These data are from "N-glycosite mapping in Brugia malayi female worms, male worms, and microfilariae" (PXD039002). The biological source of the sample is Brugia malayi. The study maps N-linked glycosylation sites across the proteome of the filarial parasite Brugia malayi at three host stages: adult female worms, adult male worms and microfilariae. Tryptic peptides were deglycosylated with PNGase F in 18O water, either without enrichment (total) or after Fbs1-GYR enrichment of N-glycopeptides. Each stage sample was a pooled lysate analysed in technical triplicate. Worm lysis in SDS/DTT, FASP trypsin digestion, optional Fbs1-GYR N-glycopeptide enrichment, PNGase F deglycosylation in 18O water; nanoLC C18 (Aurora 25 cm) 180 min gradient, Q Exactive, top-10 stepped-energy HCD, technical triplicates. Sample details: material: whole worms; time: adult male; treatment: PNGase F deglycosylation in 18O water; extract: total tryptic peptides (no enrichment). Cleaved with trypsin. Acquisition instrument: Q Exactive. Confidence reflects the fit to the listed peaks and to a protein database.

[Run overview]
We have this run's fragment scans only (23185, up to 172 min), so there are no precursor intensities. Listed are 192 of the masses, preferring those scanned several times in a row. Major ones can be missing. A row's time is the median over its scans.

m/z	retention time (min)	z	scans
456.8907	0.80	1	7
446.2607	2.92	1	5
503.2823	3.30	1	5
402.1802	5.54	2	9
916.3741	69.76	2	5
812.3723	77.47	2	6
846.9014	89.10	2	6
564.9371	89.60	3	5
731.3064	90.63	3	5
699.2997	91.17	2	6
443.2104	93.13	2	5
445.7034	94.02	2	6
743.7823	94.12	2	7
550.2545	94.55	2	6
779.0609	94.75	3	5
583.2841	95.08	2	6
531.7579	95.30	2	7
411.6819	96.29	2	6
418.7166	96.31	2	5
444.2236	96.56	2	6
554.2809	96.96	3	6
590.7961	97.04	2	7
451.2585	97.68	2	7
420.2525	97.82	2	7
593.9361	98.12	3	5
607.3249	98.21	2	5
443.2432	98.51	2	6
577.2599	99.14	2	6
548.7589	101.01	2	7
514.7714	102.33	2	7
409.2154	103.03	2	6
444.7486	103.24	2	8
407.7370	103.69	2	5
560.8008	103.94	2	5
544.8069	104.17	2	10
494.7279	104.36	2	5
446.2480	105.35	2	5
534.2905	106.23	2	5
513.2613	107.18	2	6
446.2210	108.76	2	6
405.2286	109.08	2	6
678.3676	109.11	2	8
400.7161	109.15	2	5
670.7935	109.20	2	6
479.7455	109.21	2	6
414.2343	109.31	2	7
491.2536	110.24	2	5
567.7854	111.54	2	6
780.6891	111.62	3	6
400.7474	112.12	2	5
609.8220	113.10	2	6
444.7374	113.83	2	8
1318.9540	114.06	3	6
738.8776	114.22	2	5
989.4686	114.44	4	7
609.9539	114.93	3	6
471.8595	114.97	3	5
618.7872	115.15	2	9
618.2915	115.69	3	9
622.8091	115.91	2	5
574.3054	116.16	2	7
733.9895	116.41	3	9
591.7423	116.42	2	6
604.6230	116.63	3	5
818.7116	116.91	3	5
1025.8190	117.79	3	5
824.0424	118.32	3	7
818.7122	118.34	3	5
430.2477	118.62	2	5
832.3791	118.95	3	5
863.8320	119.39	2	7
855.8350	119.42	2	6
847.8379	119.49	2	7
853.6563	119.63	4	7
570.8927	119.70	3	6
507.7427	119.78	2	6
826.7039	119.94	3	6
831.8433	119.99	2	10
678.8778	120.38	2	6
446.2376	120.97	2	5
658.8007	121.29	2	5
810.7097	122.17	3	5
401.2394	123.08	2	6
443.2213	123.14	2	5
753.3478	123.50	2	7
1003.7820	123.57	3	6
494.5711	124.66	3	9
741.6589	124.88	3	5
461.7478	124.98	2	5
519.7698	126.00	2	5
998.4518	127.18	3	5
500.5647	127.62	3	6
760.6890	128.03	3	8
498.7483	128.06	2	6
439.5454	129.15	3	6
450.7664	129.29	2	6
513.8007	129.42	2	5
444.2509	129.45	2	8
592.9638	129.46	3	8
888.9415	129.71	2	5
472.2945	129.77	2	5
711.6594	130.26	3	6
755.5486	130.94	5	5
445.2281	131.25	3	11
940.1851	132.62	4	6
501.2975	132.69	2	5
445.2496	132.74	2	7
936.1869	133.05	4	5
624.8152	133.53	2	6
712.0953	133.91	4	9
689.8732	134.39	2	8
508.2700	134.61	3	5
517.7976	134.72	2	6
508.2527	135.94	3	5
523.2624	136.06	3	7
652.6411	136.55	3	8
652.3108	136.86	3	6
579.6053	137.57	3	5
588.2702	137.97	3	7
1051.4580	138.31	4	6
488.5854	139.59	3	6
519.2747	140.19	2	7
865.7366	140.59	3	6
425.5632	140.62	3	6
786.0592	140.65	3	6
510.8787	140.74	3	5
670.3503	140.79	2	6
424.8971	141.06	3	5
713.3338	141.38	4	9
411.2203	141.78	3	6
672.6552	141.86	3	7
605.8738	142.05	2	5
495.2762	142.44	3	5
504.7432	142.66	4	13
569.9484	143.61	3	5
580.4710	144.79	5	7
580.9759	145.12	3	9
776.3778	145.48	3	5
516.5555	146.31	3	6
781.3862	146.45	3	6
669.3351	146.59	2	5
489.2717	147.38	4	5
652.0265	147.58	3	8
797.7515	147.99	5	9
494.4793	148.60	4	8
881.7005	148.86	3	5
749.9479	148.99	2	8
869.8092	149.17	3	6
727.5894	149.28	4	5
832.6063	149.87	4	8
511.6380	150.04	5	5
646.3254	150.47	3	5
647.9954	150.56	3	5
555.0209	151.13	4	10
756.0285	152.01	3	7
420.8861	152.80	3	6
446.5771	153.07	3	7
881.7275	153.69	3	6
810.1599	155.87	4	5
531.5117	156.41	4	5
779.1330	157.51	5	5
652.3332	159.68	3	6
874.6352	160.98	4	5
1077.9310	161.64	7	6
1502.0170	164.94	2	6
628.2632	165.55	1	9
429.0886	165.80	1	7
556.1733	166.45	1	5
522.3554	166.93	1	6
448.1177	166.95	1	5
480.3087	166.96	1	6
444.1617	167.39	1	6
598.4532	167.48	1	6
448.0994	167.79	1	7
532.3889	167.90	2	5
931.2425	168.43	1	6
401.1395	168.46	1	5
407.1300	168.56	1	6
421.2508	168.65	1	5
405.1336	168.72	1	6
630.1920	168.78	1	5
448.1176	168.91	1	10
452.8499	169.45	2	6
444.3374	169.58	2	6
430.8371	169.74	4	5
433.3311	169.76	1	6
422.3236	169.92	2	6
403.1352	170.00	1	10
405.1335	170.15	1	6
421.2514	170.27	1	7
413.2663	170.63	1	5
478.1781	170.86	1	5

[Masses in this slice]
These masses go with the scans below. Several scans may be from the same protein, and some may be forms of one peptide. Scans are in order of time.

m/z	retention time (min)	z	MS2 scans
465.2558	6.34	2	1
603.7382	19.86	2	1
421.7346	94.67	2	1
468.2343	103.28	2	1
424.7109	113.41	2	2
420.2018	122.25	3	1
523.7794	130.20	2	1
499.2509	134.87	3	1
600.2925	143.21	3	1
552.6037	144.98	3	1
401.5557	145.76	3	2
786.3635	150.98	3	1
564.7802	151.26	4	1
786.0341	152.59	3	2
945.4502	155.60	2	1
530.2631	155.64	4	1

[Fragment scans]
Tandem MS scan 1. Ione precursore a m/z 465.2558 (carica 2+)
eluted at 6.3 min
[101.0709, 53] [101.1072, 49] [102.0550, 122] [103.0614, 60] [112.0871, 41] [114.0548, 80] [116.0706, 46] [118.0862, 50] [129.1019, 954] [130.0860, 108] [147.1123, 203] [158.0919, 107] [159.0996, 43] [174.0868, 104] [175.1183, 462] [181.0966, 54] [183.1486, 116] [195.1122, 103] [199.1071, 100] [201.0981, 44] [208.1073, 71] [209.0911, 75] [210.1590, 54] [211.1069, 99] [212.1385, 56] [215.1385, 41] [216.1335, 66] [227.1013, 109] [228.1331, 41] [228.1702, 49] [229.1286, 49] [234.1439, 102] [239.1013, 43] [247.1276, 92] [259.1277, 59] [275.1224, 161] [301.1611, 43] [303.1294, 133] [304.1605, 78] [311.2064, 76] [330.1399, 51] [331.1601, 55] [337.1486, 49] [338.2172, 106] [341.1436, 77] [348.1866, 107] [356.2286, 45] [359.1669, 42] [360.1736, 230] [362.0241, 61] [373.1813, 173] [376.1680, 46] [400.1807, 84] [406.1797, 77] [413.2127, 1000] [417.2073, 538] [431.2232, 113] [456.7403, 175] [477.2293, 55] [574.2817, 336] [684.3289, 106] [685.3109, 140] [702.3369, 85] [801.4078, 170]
Top hit: KVQPENSK
ID confidence: firm
Assigned peaks: 101.0709 imm Q, 101.1072 a1, 102.0550 imm E, 129.1019 y1-H2O, 130.0860 y1-NH3, 147.1123 y1, 210.1590 b2-H2O, 216.1335 y2-H2O, 228.1702 b2, 234.1439 y2, 331.1601 y3-NH3, 338.2172 b3-H2O, 341.1436 int PEN, 348.1866 y3, 356.2286 b3, 456.7403 precursor-NH3(2+), 477.2293 y4, 574.2817 y5, 684.3289 y6-H2O, 685.3109 y6-NH3, 702.3369 y6, 801.4078 y7

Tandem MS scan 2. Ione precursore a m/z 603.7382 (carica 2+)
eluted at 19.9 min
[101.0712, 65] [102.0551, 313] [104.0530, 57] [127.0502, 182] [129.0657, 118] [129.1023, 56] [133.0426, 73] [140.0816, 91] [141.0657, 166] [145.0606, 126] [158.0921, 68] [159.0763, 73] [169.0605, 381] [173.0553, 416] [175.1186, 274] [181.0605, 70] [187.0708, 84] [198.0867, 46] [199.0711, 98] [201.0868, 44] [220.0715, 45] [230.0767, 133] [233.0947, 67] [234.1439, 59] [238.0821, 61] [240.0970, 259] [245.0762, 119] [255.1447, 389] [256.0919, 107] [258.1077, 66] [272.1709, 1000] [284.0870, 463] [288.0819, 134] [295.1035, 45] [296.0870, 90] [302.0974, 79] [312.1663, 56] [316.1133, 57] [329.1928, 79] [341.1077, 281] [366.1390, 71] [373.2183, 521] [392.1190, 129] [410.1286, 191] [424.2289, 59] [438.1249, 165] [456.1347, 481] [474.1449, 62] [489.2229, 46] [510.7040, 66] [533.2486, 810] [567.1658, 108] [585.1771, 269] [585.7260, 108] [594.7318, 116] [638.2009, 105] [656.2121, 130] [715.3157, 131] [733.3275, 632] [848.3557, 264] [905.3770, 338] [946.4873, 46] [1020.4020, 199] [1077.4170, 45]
Top hit: EGDGDEAC(cam)TPR
ID confidence: firm
Assigned peaks: 102.0551 a1, 133.0426 imm C(cam), 145.0606 int GD-CO, 158.0921 y1-NH3, 159.0763 a2, 169.0605 b2-H2O, 173.0553 int GD, 175.1186 y1, 187.0708 b2, 201.0868 int EA, 230.0767 int GDG, 245.0762 int DE, 255.1447 y2-NH3, 272.1709 y2, 284.0870 b3-H2O, 288.0819 int DGD, 302.0974 b3, 316.1133 int DEA, 341.1077 b4-H2O, 373.2183 y3, 456.1347 b5-H2O, 474.1449 b5, 510.7040 y9(2+), 533.2486 y4, 585.1771 b6-H2O, 594.7318 precursor-H2O(2+), 656.2121 b7-H2O, 715.3157 y6-H2O, 733.3275 y6, 848.3557 y7, 905.3770 y8, 1020.4020 y9, 1077.4170 y10

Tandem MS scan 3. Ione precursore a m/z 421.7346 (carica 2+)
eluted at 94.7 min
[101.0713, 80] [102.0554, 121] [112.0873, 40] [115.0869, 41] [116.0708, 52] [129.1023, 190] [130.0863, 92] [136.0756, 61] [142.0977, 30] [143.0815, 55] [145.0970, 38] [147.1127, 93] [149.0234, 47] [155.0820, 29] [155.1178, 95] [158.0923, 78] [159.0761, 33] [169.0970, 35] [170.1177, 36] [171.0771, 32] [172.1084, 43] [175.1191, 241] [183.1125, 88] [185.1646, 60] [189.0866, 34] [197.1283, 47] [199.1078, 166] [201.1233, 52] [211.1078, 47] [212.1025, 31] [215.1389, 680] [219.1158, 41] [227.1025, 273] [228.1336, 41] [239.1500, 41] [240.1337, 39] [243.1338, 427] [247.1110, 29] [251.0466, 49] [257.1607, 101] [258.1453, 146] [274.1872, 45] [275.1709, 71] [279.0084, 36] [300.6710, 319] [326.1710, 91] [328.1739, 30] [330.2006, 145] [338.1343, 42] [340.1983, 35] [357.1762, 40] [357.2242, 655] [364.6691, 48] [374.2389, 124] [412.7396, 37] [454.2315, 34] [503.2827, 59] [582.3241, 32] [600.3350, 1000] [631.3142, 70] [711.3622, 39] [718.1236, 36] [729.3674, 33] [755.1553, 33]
Top hit: LEPEVQK
ID confidence: firm
Assigned peaks: 101.0713 imm Q, 102.0554 imm E, 129.1023 y1-H2O, 130.0863 y1-NH3, 147.1127 y1, 199.1078 int EP-CO, 215.1389 a2, 227.1025 int EP, 228.1336 int VQ, 243.1338 b2, 257.1607 y2-H2O, 258.1453 y2-NH3, 275.1709 y2, 300.6710 y5(2+), 326.1710 int PEV, 357.1762 int EVQ, 374.2389 y3, 454.2315 int PEVQ, 503.2827 y4, 582.3241 y5-H2O, 600.3350 y5, 711.3622 y6-H2O

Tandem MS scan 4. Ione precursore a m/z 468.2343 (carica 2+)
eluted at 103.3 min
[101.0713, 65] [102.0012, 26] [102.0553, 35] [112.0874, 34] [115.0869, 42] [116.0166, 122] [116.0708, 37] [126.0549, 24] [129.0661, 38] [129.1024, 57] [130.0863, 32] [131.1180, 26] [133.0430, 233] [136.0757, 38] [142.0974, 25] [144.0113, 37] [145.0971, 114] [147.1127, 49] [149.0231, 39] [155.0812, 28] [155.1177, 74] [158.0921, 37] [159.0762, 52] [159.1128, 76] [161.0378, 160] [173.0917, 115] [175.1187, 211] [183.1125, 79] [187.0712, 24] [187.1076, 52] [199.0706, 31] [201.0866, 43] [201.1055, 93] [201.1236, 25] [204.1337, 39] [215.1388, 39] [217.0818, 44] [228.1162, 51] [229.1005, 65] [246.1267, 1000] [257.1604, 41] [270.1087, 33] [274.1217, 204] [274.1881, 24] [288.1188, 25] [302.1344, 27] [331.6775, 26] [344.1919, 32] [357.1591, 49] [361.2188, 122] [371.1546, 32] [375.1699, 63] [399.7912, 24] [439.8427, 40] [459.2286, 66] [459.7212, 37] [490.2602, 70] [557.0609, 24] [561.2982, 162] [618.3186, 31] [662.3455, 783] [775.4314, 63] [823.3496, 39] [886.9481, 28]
Top hit: C(cam)ITAESVR
ID confidence: firm
Assigned peaks: 102.0553 imm E, 112.0874 imm R-NH3, 133.0430 a1, 145.0971 int TA-CO, 155.0812 int TA-H2O, 158.0921 y1-NH3, 159.1128 int SV-CO, 173.0917 int TA, 175.1187 y1, 187.1076 int SV, 199.0706 int ES-H2O, 201.0866 int AE, 215.1388 int IT, 217.0818 int ES, 246.1267 a2, 257.1604 y2-NH3, 270.1087 int AES-H2O, 274.1217 b2, 274.1881 y2, 288.1188 int AES, 302.1344 int TAE, 331.6775 y6(2+), 344.1919 y3-NH3, 357.1591 b3-H2O, 361.2188 y3, 375.1699 b3, 459.2286 precursor-H2O(2+), 459.7212 precursor-NH3(2+), 490.2602 y4, 561.2982 y5, 662.3455 y6, 775.4314 y7

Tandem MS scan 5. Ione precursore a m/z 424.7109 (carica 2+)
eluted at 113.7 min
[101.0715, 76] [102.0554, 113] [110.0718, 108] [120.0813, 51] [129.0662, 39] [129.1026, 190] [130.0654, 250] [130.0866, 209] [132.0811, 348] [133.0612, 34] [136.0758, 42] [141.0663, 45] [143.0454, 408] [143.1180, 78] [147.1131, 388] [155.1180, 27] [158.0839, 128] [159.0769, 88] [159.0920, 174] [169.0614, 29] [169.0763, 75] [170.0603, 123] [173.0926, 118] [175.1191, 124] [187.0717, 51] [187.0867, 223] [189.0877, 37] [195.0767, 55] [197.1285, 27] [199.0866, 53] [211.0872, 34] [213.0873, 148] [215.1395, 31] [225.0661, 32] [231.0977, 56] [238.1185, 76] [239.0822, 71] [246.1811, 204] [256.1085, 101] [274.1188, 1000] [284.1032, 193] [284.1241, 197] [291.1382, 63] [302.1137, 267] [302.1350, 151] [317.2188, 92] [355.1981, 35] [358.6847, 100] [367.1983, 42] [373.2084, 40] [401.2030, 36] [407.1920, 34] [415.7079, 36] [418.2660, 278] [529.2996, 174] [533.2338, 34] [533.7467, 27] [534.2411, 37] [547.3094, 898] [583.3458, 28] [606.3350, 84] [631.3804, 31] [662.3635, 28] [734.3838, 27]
Top hit: DWETAVK
ID confidence: firm
Assigned peaks: 102.0554 imm E, 129.1026 y1-H2O, 130.0866 y1-NH3, 147.1131 y1, 159.0920 imm W, 173.0926 int TA, 213.0873 int ET-H2O, 231.0977 int ET, 246.1811 y2, 274.1188 a2, 284.1032 b2-H2O, 284.1241 int ETA-H2O, 302.1137 b2, 302.1350 int ETA, 317.2188 y3, 358.6847 y6-NH3(2+), 367.1983 y6(2+), 401.2030 int ETAV, 415.7079 precursor-H2O(2+), 418.2660 y4, 529.2996 y5-H2O, 547.3094 y5

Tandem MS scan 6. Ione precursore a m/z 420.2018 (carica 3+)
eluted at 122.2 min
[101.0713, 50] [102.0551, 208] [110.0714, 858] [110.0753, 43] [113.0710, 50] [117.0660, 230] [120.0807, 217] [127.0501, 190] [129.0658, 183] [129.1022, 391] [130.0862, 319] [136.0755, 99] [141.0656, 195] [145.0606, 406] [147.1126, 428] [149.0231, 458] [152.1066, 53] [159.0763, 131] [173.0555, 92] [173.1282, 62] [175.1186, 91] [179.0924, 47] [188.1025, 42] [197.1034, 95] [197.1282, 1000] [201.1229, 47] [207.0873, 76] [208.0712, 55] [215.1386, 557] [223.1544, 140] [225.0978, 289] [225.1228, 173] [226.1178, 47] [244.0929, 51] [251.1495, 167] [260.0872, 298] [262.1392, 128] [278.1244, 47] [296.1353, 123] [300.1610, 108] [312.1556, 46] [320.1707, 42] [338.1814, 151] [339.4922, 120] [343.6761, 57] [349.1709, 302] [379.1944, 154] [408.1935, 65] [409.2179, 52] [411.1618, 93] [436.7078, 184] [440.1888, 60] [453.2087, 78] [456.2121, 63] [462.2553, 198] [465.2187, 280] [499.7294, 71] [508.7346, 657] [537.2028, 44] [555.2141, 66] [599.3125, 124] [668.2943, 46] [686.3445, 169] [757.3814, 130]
Top hit: ELSGDASHLSDK
ID confidence: firm
Assigned peaks: 102.0551 a1, 110.0714 imm H, 117.0660 int SG-CO, 127.0501 int SG-H2O, 129.1022 y1-H2O, 130.0862 y1-NH3, 141.0656 int AS-H2O, 145.0606 int SG, 147.1126 y1, 159.0763 int AS, 173.0555 int GD, 173.1282 int LS-CO, 197.1034 int SH-CO, 201.1229 int LS, 207.0873 int SH-H2O, 215.1386 a2, 223.1544 int HL-CO, 225.0978 int SH, 225.1228 b2-H2O, 244.0929 int GDA, 251.1495 int HL, 260.0872 int SGD, 262.1392 y2, 278.1244 int ASH-H2O, 296.1353 int ASH, 300.1610 y5(2+), 312.1556 b3-H2O, 320.1707 int SHL-H2O, 338.1814 int SHL, 339.4922 y10(3+), 343.6761 y6(2+), 349.1709 y3, 379.1944 y7(2+), 409.2179 int ASHL, 411.1618 int DASH, 436.7078 y8(2+), 453.2087 int HLSD, 456.2121 y9-H2O(2+), 462.2553 y4, 465.2187 y9(2+), 499.7294 y10-H2O(2+), 508.7346 y10(2+), 599.3125 y5, 686.3445 y6, 757.3814 y7

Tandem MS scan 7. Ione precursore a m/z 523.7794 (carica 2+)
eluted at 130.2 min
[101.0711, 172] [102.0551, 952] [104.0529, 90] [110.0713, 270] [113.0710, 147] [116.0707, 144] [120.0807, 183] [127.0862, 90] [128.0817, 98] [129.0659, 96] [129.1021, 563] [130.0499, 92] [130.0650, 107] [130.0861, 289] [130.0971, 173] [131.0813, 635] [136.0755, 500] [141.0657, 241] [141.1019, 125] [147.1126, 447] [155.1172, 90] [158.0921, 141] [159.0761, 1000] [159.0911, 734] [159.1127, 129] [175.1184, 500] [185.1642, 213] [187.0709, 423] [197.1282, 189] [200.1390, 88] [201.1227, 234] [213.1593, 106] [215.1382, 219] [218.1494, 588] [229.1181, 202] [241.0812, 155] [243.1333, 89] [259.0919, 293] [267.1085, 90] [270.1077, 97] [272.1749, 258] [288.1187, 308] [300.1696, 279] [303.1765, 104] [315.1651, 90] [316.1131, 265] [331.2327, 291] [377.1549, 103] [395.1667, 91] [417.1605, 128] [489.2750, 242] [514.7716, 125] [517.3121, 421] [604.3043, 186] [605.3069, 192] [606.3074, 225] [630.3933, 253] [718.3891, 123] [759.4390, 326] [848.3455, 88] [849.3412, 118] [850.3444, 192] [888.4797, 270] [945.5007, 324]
Top hit: TGEEIWLAK
ID confidence: firm
Assigned peaks: 102.0551 imm E, 129.1021 y1-H2O, 130.0861 y1-NH3, 131.0813 a2, 141.0657 b2-H2O, 147.1126 y1, 159.0761 b2, 159.0911 imm W, 187.0709 int GE, 201.1227 y2-NH3, 215.1382 int EI-CO, 218.1494 y2, 241.0812 int EE-H2O, 243.1333 int EI, 259.0919 int EE, 270.1077 b3-H2O, 272.1749 int IW-CO, 288.1187 b3, 300.1696 int IW, 316.1131 int GEE, 331.2327 y3, 417.1605 b4, 514.7716 precursor-H2O(2+), 517.3121 y4, 630.3933 y5, 759.4390 y6, 888.4797 y7, 945.5007 y8
Likely interfering peptide: KADDMSAELDSVQR [z=3] - 175.1184 y1, 200.1390 b2, 303.1765 y2, 315.1651 b3, 489.2750 y4, 604.3043 y5, 848.3455 b8

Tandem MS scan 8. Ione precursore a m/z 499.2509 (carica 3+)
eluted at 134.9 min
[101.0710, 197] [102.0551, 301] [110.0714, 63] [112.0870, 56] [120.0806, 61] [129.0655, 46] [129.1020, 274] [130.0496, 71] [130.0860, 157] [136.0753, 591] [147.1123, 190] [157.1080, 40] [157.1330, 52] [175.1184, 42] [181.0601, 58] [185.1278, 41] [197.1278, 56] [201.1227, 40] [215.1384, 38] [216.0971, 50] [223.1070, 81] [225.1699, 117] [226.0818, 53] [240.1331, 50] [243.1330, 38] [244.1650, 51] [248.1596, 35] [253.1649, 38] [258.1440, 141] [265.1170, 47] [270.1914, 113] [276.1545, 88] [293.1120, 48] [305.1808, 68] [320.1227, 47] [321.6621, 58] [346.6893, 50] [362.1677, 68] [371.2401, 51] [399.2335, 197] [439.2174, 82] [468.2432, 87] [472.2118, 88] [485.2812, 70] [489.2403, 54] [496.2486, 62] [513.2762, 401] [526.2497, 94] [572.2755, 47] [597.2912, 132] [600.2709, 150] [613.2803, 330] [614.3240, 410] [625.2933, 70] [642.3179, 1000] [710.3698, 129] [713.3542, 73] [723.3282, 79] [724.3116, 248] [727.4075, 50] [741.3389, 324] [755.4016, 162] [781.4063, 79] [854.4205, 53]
Top hit: RLENELQSSYEK
ID confidence: firm
Assigned peaks: 101.0710 imm Q, 102.0551 imm E, 112.0870 imm R-NH3, 129.1020 y1-H2O, 130.0860 y1-NH3, 136.0753 imm Y, 147.1123 y1, 215.1384 int LE-CO, 216.0971 int QS, 243.1330 int LE, 253.1649 b2-NH3, 258.1440 y2-H2O, 265.1170 int YE-CO, 270.1914 b2, 276.1545 y2, 293.1120 int YE, 321.6621 b5(2+), 362.1677 y6-H2O(2+), 371.2401 a3, 399.2335 b3, 439.2174 y3, 485.2812 a4, 496.2486 b4-NH3, 513.2762 b4, 526.2497 y4, 613.2803 y5, 614.3240 a5, 625.2933 b5-NH3, 642.3179 b5, 723.3282 y6-H2O, 724.3116 y6-NH3, 727.4075 a6, 741.3389 y6, 755.4016 b6, 854.4205 y7

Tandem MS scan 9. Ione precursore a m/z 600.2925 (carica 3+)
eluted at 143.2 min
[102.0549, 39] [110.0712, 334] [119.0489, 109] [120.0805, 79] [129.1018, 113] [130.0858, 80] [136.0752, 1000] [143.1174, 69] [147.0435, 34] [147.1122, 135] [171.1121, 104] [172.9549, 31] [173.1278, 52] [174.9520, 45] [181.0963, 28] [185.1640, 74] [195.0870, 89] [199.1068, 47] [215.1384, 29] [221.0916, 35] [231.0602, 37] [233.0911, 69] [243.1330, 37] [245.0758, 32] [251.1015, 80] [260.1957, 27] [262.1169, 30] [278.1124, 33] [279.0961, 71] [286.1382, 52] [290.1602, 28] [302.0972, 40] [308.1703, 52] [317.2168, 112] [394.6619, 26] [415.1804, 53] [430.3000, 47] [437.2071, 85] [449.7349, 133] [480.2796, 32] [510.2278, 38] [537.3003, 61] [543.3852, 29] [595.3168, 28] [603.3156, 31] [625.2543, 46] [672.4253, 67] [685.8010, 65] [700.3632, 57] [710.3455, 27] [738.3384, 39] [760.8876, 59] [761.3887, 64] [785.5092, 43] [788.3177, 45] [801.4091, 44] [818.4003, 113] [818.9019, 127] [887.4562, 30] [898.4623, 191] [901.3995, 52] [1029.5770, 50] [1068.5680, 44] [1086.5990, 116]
Top hit: YDDSIHGIPTYGYGIK
ID confidence: firm
Assigned peaks: 110.0712 imm H, 129.1018 y1-H2O, 130.0858 y1-NH3, 136.0752 imm Y, 143.1174 int GI-CO, 147.1122 y1, 171.1121 int GI, 181.0963 int PT-H2O, 195.0870 int HG, 199.1068 int PT, 221.0916 int YG, 231.0602 int DD, 251.1015 a2, 260.1957 y2, 278.1124 int GYG, 279.0961 b2, 308.1703 int IHG, 317.2168 y3, 394.6619 b7(2+), 449.7349 y8(2+), 480.2796 y4, 537.3003 y5, 603.3156 y11(2+), 700.3632 y6, 760.8876 y14(2+), 761.3887 y14(2+) M+1, 788.3177 b7, 801.4091 y7, 818.4003 y15(2+), 818.9019 y15(2+) M+1, 898.4623 y8, 901.3995 b8, 1068.5680 y10

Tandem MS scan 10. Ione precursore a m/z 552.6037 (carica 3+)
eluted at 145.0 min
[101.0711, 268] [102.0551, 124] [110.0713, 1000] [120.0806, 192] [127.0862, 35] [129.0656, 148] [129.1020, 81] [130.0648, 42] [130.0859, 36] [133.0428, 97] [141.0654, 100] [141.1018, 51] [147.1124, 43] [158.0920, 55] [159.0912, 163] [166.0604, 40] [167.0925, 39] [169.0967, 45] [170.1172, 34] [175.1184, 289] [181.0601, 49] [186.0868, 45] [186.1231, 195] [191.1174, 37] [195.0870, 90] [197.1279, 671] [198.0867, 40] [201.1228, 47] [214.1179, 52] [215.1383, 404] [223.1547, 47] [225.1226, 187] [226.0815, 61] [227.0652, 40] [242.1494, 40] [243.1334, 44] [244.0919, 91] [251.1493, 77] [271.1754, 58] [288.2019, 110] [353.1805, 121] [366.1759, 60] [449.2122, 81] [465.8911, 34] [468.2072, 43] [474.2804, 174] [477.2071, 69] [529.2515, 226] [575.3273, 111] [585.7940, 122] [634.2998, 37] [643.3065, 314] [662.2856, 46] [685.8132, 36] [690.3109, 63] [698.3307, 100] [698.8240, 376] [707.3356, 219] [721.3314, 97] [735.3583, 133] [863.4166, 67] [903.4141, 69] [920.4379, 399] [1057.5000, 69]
Top hit: ELQDLHGQC(cam)TWLR
ID confidence: firm
Assigned peaks: 101.0711 imm Q, 102.0551 a1, 110.0713 imm H, 133.0428 imm C(cam), 158.0920 y1-NH3, 159.0912 imm W, 167.0925 int HG-CO, 175.1184 y1, 186.0868 int GQ, 195.0870 int HG, 215.1383 a2, 223.1547 int LH-CO, 225.1226 b2-H2O, 242.1494 int LQ, 243.1334 b2, 244.0919 int QD, 251.1493 int LH, 271.1754 y2-NH3, 288.2019 y2, 353.1805 b3-H2O, 366.1759 int DLH, 468.2072 b4-H2O, 474.2804 y3, 529.2515 y8(2+), 575.3273 y4, 585.7940 y9(2+), 634.2998 y10-H2O(2+), 643.3065 y10(2+), 698.3307 y11-H2O(2+), 698.8240 y11-NH3(2+), 707.3356 y11(2+), 735.3583 y5, 863.4166 y6, 920.4379 y7, 1057.5000 y8

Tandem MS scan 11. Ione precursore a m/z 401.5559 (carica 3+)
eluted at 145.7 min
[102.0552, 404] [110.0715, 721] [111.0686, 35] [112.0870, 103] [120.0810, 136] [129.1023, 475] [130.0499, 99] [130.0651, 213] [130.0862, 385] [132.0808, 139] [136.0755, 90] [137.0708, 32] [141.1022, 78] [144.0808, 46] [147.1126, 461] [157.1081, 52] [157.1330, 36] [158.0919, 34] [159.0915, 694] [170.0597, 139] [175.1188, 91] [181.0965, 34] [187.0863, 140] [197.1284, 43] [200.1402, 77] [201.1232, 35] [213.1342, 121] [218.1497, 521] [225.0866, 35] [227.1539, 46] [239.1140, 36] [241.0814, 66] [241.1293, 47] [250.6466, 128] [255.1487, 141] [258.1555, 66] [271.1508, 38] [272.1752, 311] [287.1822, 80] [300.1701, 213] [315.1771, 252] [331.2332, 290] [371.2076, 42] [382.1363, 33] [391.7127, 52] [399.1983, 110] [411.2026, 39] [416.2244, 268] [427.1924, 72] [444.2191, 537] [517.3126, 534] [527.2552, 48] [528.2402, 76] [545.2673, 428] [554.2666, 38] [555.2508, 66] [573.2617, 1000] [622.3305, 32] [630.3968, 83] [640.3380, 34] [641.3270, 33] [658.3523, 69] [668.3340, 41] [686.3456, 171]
Compared with scan 7, the neutral mass is about 156.10 Da heavier. Recurring here: that scan's y1, y2, y3, y4 and y5. Moved by the same mass: scan 7's b2 to 315.1771 (b3 here), b3 to 444.2191 (b4 here), b4 to 573.2617 (b5 here).
Top hit: RTGEEIWLAK
ID confidence: firm
Assigned peaks: 102.0552 imm E, 112.0870 imm R-NH3, 129.1023 y1-H2O, 130.0862 y1-NH3, 147.1126 y1, 158.0919 b3(2+), 159.0915 imm W, 200.1402 y2-H2O, 201.1232 y2-NH3, 218.1497 y2, 241.1293 b2-NH3, 250.6466 y4-NH3(2+), 258.1555 b2, 272.1752 int IW-CO, 287.1822 a3, 300.1701 int IW, 315.1771 b3, 331.2332 y3, 371.2076 int WLA, 416.2244 a4, 427.1924 b4-NH3, 444.2191 b4, 517.3126 y4, 545.2673 a5, 555.2508 b5-H2O, 573.2617 b5, 630.3968 y5, 658.3523 a6, 668.3340 b6-H2O, 686.3456 b6

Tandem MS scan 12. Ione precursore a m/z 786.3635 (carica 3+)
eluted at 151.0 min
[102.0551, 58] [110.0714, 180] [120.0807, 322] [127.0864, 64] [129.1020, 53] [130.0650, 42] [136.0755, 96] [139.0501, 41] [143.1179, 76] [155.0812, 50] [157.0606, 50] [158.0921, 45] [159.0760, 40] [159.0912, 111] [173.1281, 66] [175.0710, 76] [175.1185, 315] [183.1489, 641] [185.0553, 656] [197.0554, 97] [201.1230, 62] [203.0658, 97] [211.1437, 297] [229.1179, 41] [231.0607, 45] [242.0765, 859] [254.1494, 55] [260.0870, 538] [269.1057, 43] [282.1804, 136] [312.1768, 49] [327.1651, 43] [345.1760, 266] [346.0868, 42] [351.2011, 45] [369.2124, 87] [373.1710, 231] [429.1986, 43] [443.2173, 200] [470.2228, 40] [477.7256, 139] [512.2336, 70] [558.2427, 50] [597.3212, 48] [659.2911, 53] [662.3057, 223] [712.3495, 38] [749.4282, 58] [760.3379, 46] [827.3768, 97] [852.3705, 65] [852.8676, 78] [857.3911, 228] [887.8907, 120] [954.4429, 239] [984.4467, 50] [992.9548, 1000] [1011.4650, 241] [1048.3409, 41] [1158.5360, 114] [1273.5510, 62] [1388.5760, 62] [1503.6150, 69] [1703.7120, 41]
Top hit: N(deam)SGLPIASLDDDFGPPTTDMHR
ID confidence: firm
Assigned peaks: 110.0714 imm H, 120.0807 imm F, 127.0864 int GP-CO, 155.0812 int GP, 158.0921 y1-NH3, 159.0760 int AS, 173.1281 int SL-CO, 175.0710 a2, 175.1185 y1, 183.1489 int LP-CO, 185.0553 b2-H2O, 201.1230 int SL, 203.0658 b2, 211.1437 int LP, 229.1179 int LD, 231.0607 int DD, 242.0765 b3-H2O, 260.0870 b3, 269.1057 int MH, 282.1804 int PIA, 312.1768 y2, 345.1760 a4, 346.0868 int DDD, 369.2124 int PIAS, 373.1710 b4, 429.1986 y7(2+), 443.2173 y3, 470.2228 b5, 477.7256 y8(2+), 512.2336 int PPTTD, 558.2427 y4, 597.3212 int PIASLD, 659.2911 y5, 760.3379 y6, 852.3705 y15(2+), 852.8676 y15(2+) M+1, 857.3911 y7, 887.8907 y16(2+), 954.4429 y8, 984.4467 y18-NH3(2+), 992.9548 y18(2+), 1011.4650 y9, 1158.5360 y10, 1273.5510 y11, 1388.5760 y12, 1503.6150 y13

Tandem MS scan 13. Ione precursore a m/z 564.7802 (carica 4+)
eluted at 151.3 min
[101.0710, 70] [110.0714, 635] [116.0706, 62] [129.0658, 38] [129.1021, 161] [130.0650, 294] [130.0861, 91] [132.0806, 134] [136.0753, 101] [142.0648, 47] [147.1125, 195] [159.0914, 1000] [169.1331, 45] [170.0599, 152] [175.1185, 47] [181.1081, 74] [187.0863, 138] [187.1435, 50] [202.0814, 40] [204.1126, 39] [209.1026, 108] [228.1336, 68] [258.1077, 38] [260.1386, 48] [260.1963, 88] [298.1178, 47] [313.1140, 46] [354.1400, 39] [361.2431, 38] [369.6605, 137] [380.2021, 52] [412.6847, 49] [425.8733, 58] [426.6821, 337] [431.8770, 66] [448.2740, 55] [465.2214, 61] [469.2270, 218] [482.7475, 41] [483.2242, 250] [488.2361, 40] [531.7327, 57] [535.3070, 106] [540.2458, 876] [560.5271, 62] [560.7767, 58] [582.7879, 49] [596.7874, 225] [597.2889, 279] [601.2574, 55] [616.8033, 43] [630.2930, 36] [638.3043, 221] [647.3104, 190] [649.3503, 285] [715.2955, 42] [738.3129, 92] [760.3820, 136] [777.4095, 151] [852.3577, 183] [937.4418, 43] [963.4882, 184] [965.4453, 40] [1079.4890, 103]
Top hit: HAEREDNINLTWQNSSTLK
ID confidence: firm
Assigned peaks: 101.0710 imm Q, 110.0714 imm H, 129.1021 y1-H2O, 130.0861 y1-NH3, 147.1125 y1, 159.0914 imm W, 181.1081 a2, 202.0814 int NS, 209.1026 b2, 228.1336 int NI, 260.1963 y2, 361.2431 y3, 369.6605 b6(2+), 380.2021 y7-H2O(2+), 426.6821 b7(2+), 431.8770 b11(3+), 448.2740 y4, 483.2242 b8(2+), 531.7327 b9-NH3(2+), 535.3070 y5, 540.2458 b9(2+), 560.5271 precursor-NH3(4+), 560.7767 precursor-NH3(4+) M+1, 596.7874 b10(2+), 597.2889 b10(2+) M+1, 638.3043 b11-H2O(2+), 647.3104 b11(2+), 649.3503 y6, 738.3129 b6, 760.3820 y7-NH3, 777.4095 y7, 852.3577 b7, 937.4418 a8, 963.4882 y8, 965.4453 b8, 1079.4890 b9

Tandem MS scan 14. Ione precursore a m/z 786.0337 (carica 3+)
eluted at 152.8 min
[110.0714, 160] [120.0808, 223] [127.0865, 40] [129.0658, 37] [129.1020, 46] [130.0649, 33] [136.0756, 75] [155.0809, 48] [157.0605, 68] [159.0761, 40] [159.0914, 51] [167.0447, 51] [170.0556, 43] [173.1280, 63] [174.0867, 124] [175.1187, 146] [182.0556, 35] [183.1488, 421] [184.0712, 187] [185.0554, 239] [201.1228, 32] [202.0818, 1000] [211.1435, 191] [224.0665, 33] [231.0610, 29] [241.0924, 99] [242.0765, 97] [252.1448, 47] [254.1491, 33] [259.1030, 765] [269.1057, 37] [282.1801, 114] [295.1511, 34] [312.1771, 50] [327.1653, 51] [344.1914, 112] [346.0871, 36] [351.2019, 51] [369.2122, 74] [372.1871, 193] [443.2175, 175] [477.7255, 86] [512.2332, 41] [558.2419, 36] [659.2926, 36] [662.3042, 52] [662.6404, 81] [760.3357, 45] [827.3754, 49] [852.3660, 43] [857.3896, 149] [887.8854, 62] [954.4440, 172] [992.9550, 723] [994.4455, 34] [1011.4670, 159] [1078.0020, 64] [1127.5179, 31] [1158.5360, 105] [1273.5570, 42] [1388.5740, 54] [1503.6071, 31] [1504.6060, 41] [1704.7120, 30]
Against scan 12, this peptide measures about 0.99 Da lighter. Shared peaks include that scan's y9, y10, y11, y12, y13, y15(2+), y16(2+) and y18(2+). Shifted by that mass: scan 12's b2 to 202.0818, b3 to 259.1030, b4 to 372.1871.
Top hit: NSGLPIASLDDDFGPPTTDMHR
ID confidence: firm
Assigned peaks: 110.0714 imm H, 120.0808 imm F, 127.0865 int GP-CO, 155.0809 int GP, 159.0761 int AS, 173.1280 int SL-CO, 174.0867 a2, 175.1187 y1, 183.1488 int LP-CO, 184.0712 b2-H2O, 185.0554 b2-NH3, 201.1228 int SL, 202.0818 b2, 211.1435 int LP, 231.0610 int DD, 241.0924 b3-H2O, 242.0765 b3-NH3, 259.1030 b3, 269.1057 int MH, 282.1801 int PIA, 295.1511 y2-NH3, 312.1771 y2, 344.1914 a4, 346.0871 int DDD, 369.2122 int PIAS, 372.1871 b4, 443.2175 y3, 477.7255 y8(2+), 512.2332 int PPTTD, 558.2419 y4, 659.2926 y5, 760.3357 y6, 852.3660 y15(2+), 857.3896 y7, 887.8854 y16(2+), 954.4440 y8, 992.9550 y18(2+), 994.4455 y9-NH3, 1011.4670 y9, 1078.0020 y20(2+), 1158.5360 y10, 1273.5570 y11, 1388.5740 y12, 1503.6071 y13, 1504.6060 y13 M+1

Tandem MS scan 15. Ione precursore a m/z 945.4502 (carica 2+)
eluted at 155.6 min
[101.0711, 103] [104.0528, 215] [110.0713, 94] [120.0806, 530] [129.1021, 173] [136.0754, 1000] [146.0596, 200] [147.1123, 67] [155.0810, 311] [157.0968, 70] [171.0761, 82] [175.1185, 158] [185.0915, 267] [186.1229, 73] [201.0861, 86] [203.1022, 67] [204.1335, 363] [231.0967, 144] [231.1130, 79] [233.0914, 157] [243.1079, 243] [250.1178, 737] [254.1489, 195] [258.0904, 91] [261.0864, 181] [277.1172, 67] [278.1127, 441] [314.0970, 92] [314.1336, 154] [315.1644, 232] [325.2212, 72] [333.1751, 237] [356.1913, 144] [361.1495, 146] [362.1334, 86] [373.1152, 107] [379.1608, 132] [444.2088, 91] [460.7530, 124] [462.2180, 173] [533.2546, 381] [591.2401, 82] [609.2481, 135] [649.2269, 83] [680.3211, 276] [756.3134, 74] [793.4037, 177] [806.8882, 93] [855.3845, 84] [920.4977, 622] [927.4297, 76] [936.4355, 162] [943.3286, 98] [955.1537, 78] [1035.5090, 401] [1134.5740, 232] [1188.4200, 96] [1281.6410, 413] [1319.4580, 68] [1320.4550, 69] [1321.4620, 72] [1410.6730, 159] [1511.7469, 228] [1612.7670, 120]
Top hit: NYTTEFVNQLFAEEGK
ID confidence: firm
Assigned peaks: 101.0711 imm Q, 120.0806 imm F, 129.1021 y1-H2O, 136.0754 imm Y, 147.1123 y1, 185.0915 int TT-H2O, 186.1229 y2-H2O, 201.0861 int AE, 203.1022 int TT, 204.1335 y2, 231.0967 int TE, 243.1079 int NQ, 250.1178 a2, 261.0864 b2-NH3, 277.1172 int EF, 278.1127 b2, 315.1644 y3-H2O, 333.1751 y3, 356.1913 int NQL, 361.1495 b3-H2O, 362.1334 b3-NH3, 379.1608 b3, 444.2088 y4-H2O, 462.2180 y4, 533.2546 y5, 591.2401 b5-H2O, 609.2481 b5, 680.3211 y6, 756.3134 b6, 793.4037 y7, 806.8882 y14(2+), 855.3845 b7, 936.4355 precursor-H2O(2+), 1035.5090 y9, 1134.5740 y10, 1281.6410 y11, 1410.6730 y12, 1612.7670 y14

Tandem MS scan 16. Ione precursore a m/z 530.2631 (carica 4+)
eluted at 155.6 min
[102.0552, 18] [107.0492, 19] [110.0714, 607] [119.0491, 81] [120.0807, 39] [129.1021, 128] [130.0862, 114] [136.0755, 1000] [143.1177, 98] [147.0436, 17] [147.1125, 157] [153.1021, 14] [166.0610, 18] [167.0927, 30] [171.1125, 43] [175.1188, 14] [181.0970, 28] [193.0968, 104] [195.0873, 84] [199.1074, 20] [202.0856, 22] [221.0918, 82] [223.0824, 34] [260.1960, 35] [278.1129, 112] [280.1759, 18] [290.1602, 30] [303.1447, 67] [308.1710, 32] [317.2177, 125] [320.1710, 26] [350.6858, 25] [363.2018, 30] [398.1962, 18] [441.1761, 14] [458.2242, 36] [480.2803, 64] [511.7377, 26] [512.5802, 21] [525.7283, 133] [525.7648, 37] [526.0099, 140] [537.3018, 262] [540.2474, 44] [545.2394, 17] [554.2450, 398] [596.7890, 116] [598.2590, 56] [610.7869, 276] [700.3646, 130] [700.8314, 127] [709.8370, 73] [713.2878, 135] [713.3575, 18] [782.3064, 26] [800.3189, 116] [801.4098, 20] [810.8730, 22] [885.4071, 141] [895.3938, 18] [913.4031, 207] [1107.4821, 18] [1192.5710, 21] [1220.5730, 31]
Against scan 9, this peptide measures about 319.17 Da heavier. Shared peaks include that scan's y1, y2, y3, y4, y5, y6 and y7. Shifted by that mass, divided by the ion's charge: scan 9's b2 to 598.2590 (b4 here), b7 to 1107.4821 (b9 here), b7(2+) to 554.2450 (b9(2+) here), b8 to 1220.5730 (b10 here).
Top hit: YRYDDSIHGIPTYGYGIK
ID confidence: firm
Assigned peaks: 110.0714 imm H, 129.1021 y1-H2O, 130.0862 y1-NH3, 136.0755 imm Y, 143.1177 int GI-CO, 147.1125 y1, 167.0927 int HG-CO, 171.1125 int GI, 181.0970 int PT-H2O, 193.0968 int YG-CO, 195.0873 int HG, 199.1074 int PT, 221.0918 int YG, 260.1960 y2, 278.1129 int GYG, 303.1447 b2-NH3, 308.1710 int IHG, 317.2177 y3, 320.1710 b2, 350.6858 y6(2+), 441.1761 int YGYG, 480.2803 y4, 526.0099 precursor-NH3(4+), 537.3018 y5, 545.2394 b9-H2O(2+), 554.2450 b9(2+), 598.2590 b4, 610.7869 b10(2+), 700.3646 y6, 700.8314 b12-H2O(2+), 709.8370 b12(2+), 713.2878 b5, 782.3064 b6-H2O, 800.3189 b6, 801.4098 y7, 810.8730 b14-H2O(2+), 885.4071 a7, 895.3938 b7-H2O, 913.4031 b7, 1107.4821 b9, 1192.5710 a10, 1220.5730 b10

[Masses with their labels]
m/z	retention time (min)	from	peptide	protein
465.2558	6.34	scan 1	KVQPENSK	Nuclear migration protein nudC (A0A1I9G7M2)
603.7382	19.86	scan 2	EGDGDEAC(cam)TPR	Phosphoglycerate mutase family protein (A0A4E9FJB8)
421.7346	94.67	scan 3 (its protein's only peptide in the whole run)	LEPEVQK	Bma-sfxn-1.5 (rests on one peptide)
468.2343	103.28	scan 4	C(cam)ITAESVR	bma-pfk-1.1.1
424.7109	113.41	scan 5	DWETAVK	bma-pfk-1.1.1
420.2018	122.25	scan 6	ELSGDASHLSDK	Phosphoglycerate mutase family protein (A0A4E9FJB8)
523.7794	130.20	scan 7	TGEEIWLAK	TAR DNA-binding protein 43 N-terminal domain-containing protein (A0A4E9F1C6)
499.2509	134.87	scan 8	RLENELQSSYEK	TAR DNA-binding protein 43 N-terminal domain-containing protein (A0A4E9F1C6)
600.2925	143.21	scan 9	YDDSIHGIPTYGYGIK	Bm9837, isoform b (A0A4E9FLR2)
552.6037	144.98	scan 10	ELQDLHGQC(cam)TWLR	TAR DNA-binding protein 43 N-terminal domain-containing protein (A0A4E9F1C6)
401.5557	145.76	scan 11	RTGEEIWLAK	TAR DNA-binding protein 43 N-terminal domain-containing protein (A0A4E9F1C6)
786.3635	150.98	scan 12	N(deam)SGLPIASLDDDFGPPTTDMHR	bma-pfk-1.1.1
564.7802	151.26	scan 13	HAEREDNINLTWQNSSTLK	Phosphoglycerate mutase family protein (A0A4E9FJB8)
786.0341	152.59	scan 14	NSGLPIASLDDDFGPPTTDMHR	bma-pfk-1.1.1
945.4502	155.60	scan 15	NYTTEFVNQLFAEEGK	bma-pfk-1.1.1
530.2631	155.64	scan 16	YRYDDSIHGIPTYGYGIK	Bm9837, isoform b (A0A4E9FLR2)

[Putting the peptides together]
- Scans 2, 6 and 13: 3 peptides of Phosphoglycerate mutase family protein (Bm6322, A0A4E9FJB8). These scans cover residues 14-32, 132-142 and 201-212 of its 218 residues.
- Scans 4, 5, 12, 14 and 15: 4 peptides of ATP-dependent 6-phosphofructokinase (bma-pfk-1.1.1, A0A0H5S305). These scans cover residues 33-54, 340-347, 433-439 and 703-718 of its 845 residues.
- Scans 7, 8, 10 and 11: 4 peptides of TAR DNA-binding protein 43 N-terminal domain-containing protein (Bm9363, A0A4E9F1C6). These scans cover residues 1950-1961, 1971-1980 and 1989-2001 of its 2219 residues.
- Scans 9 and 16: 2 peptides of Bm9837, isoform b (Bm9837, A0A4E9FLR2). These scans cover residues 8-25 of its 202 residues.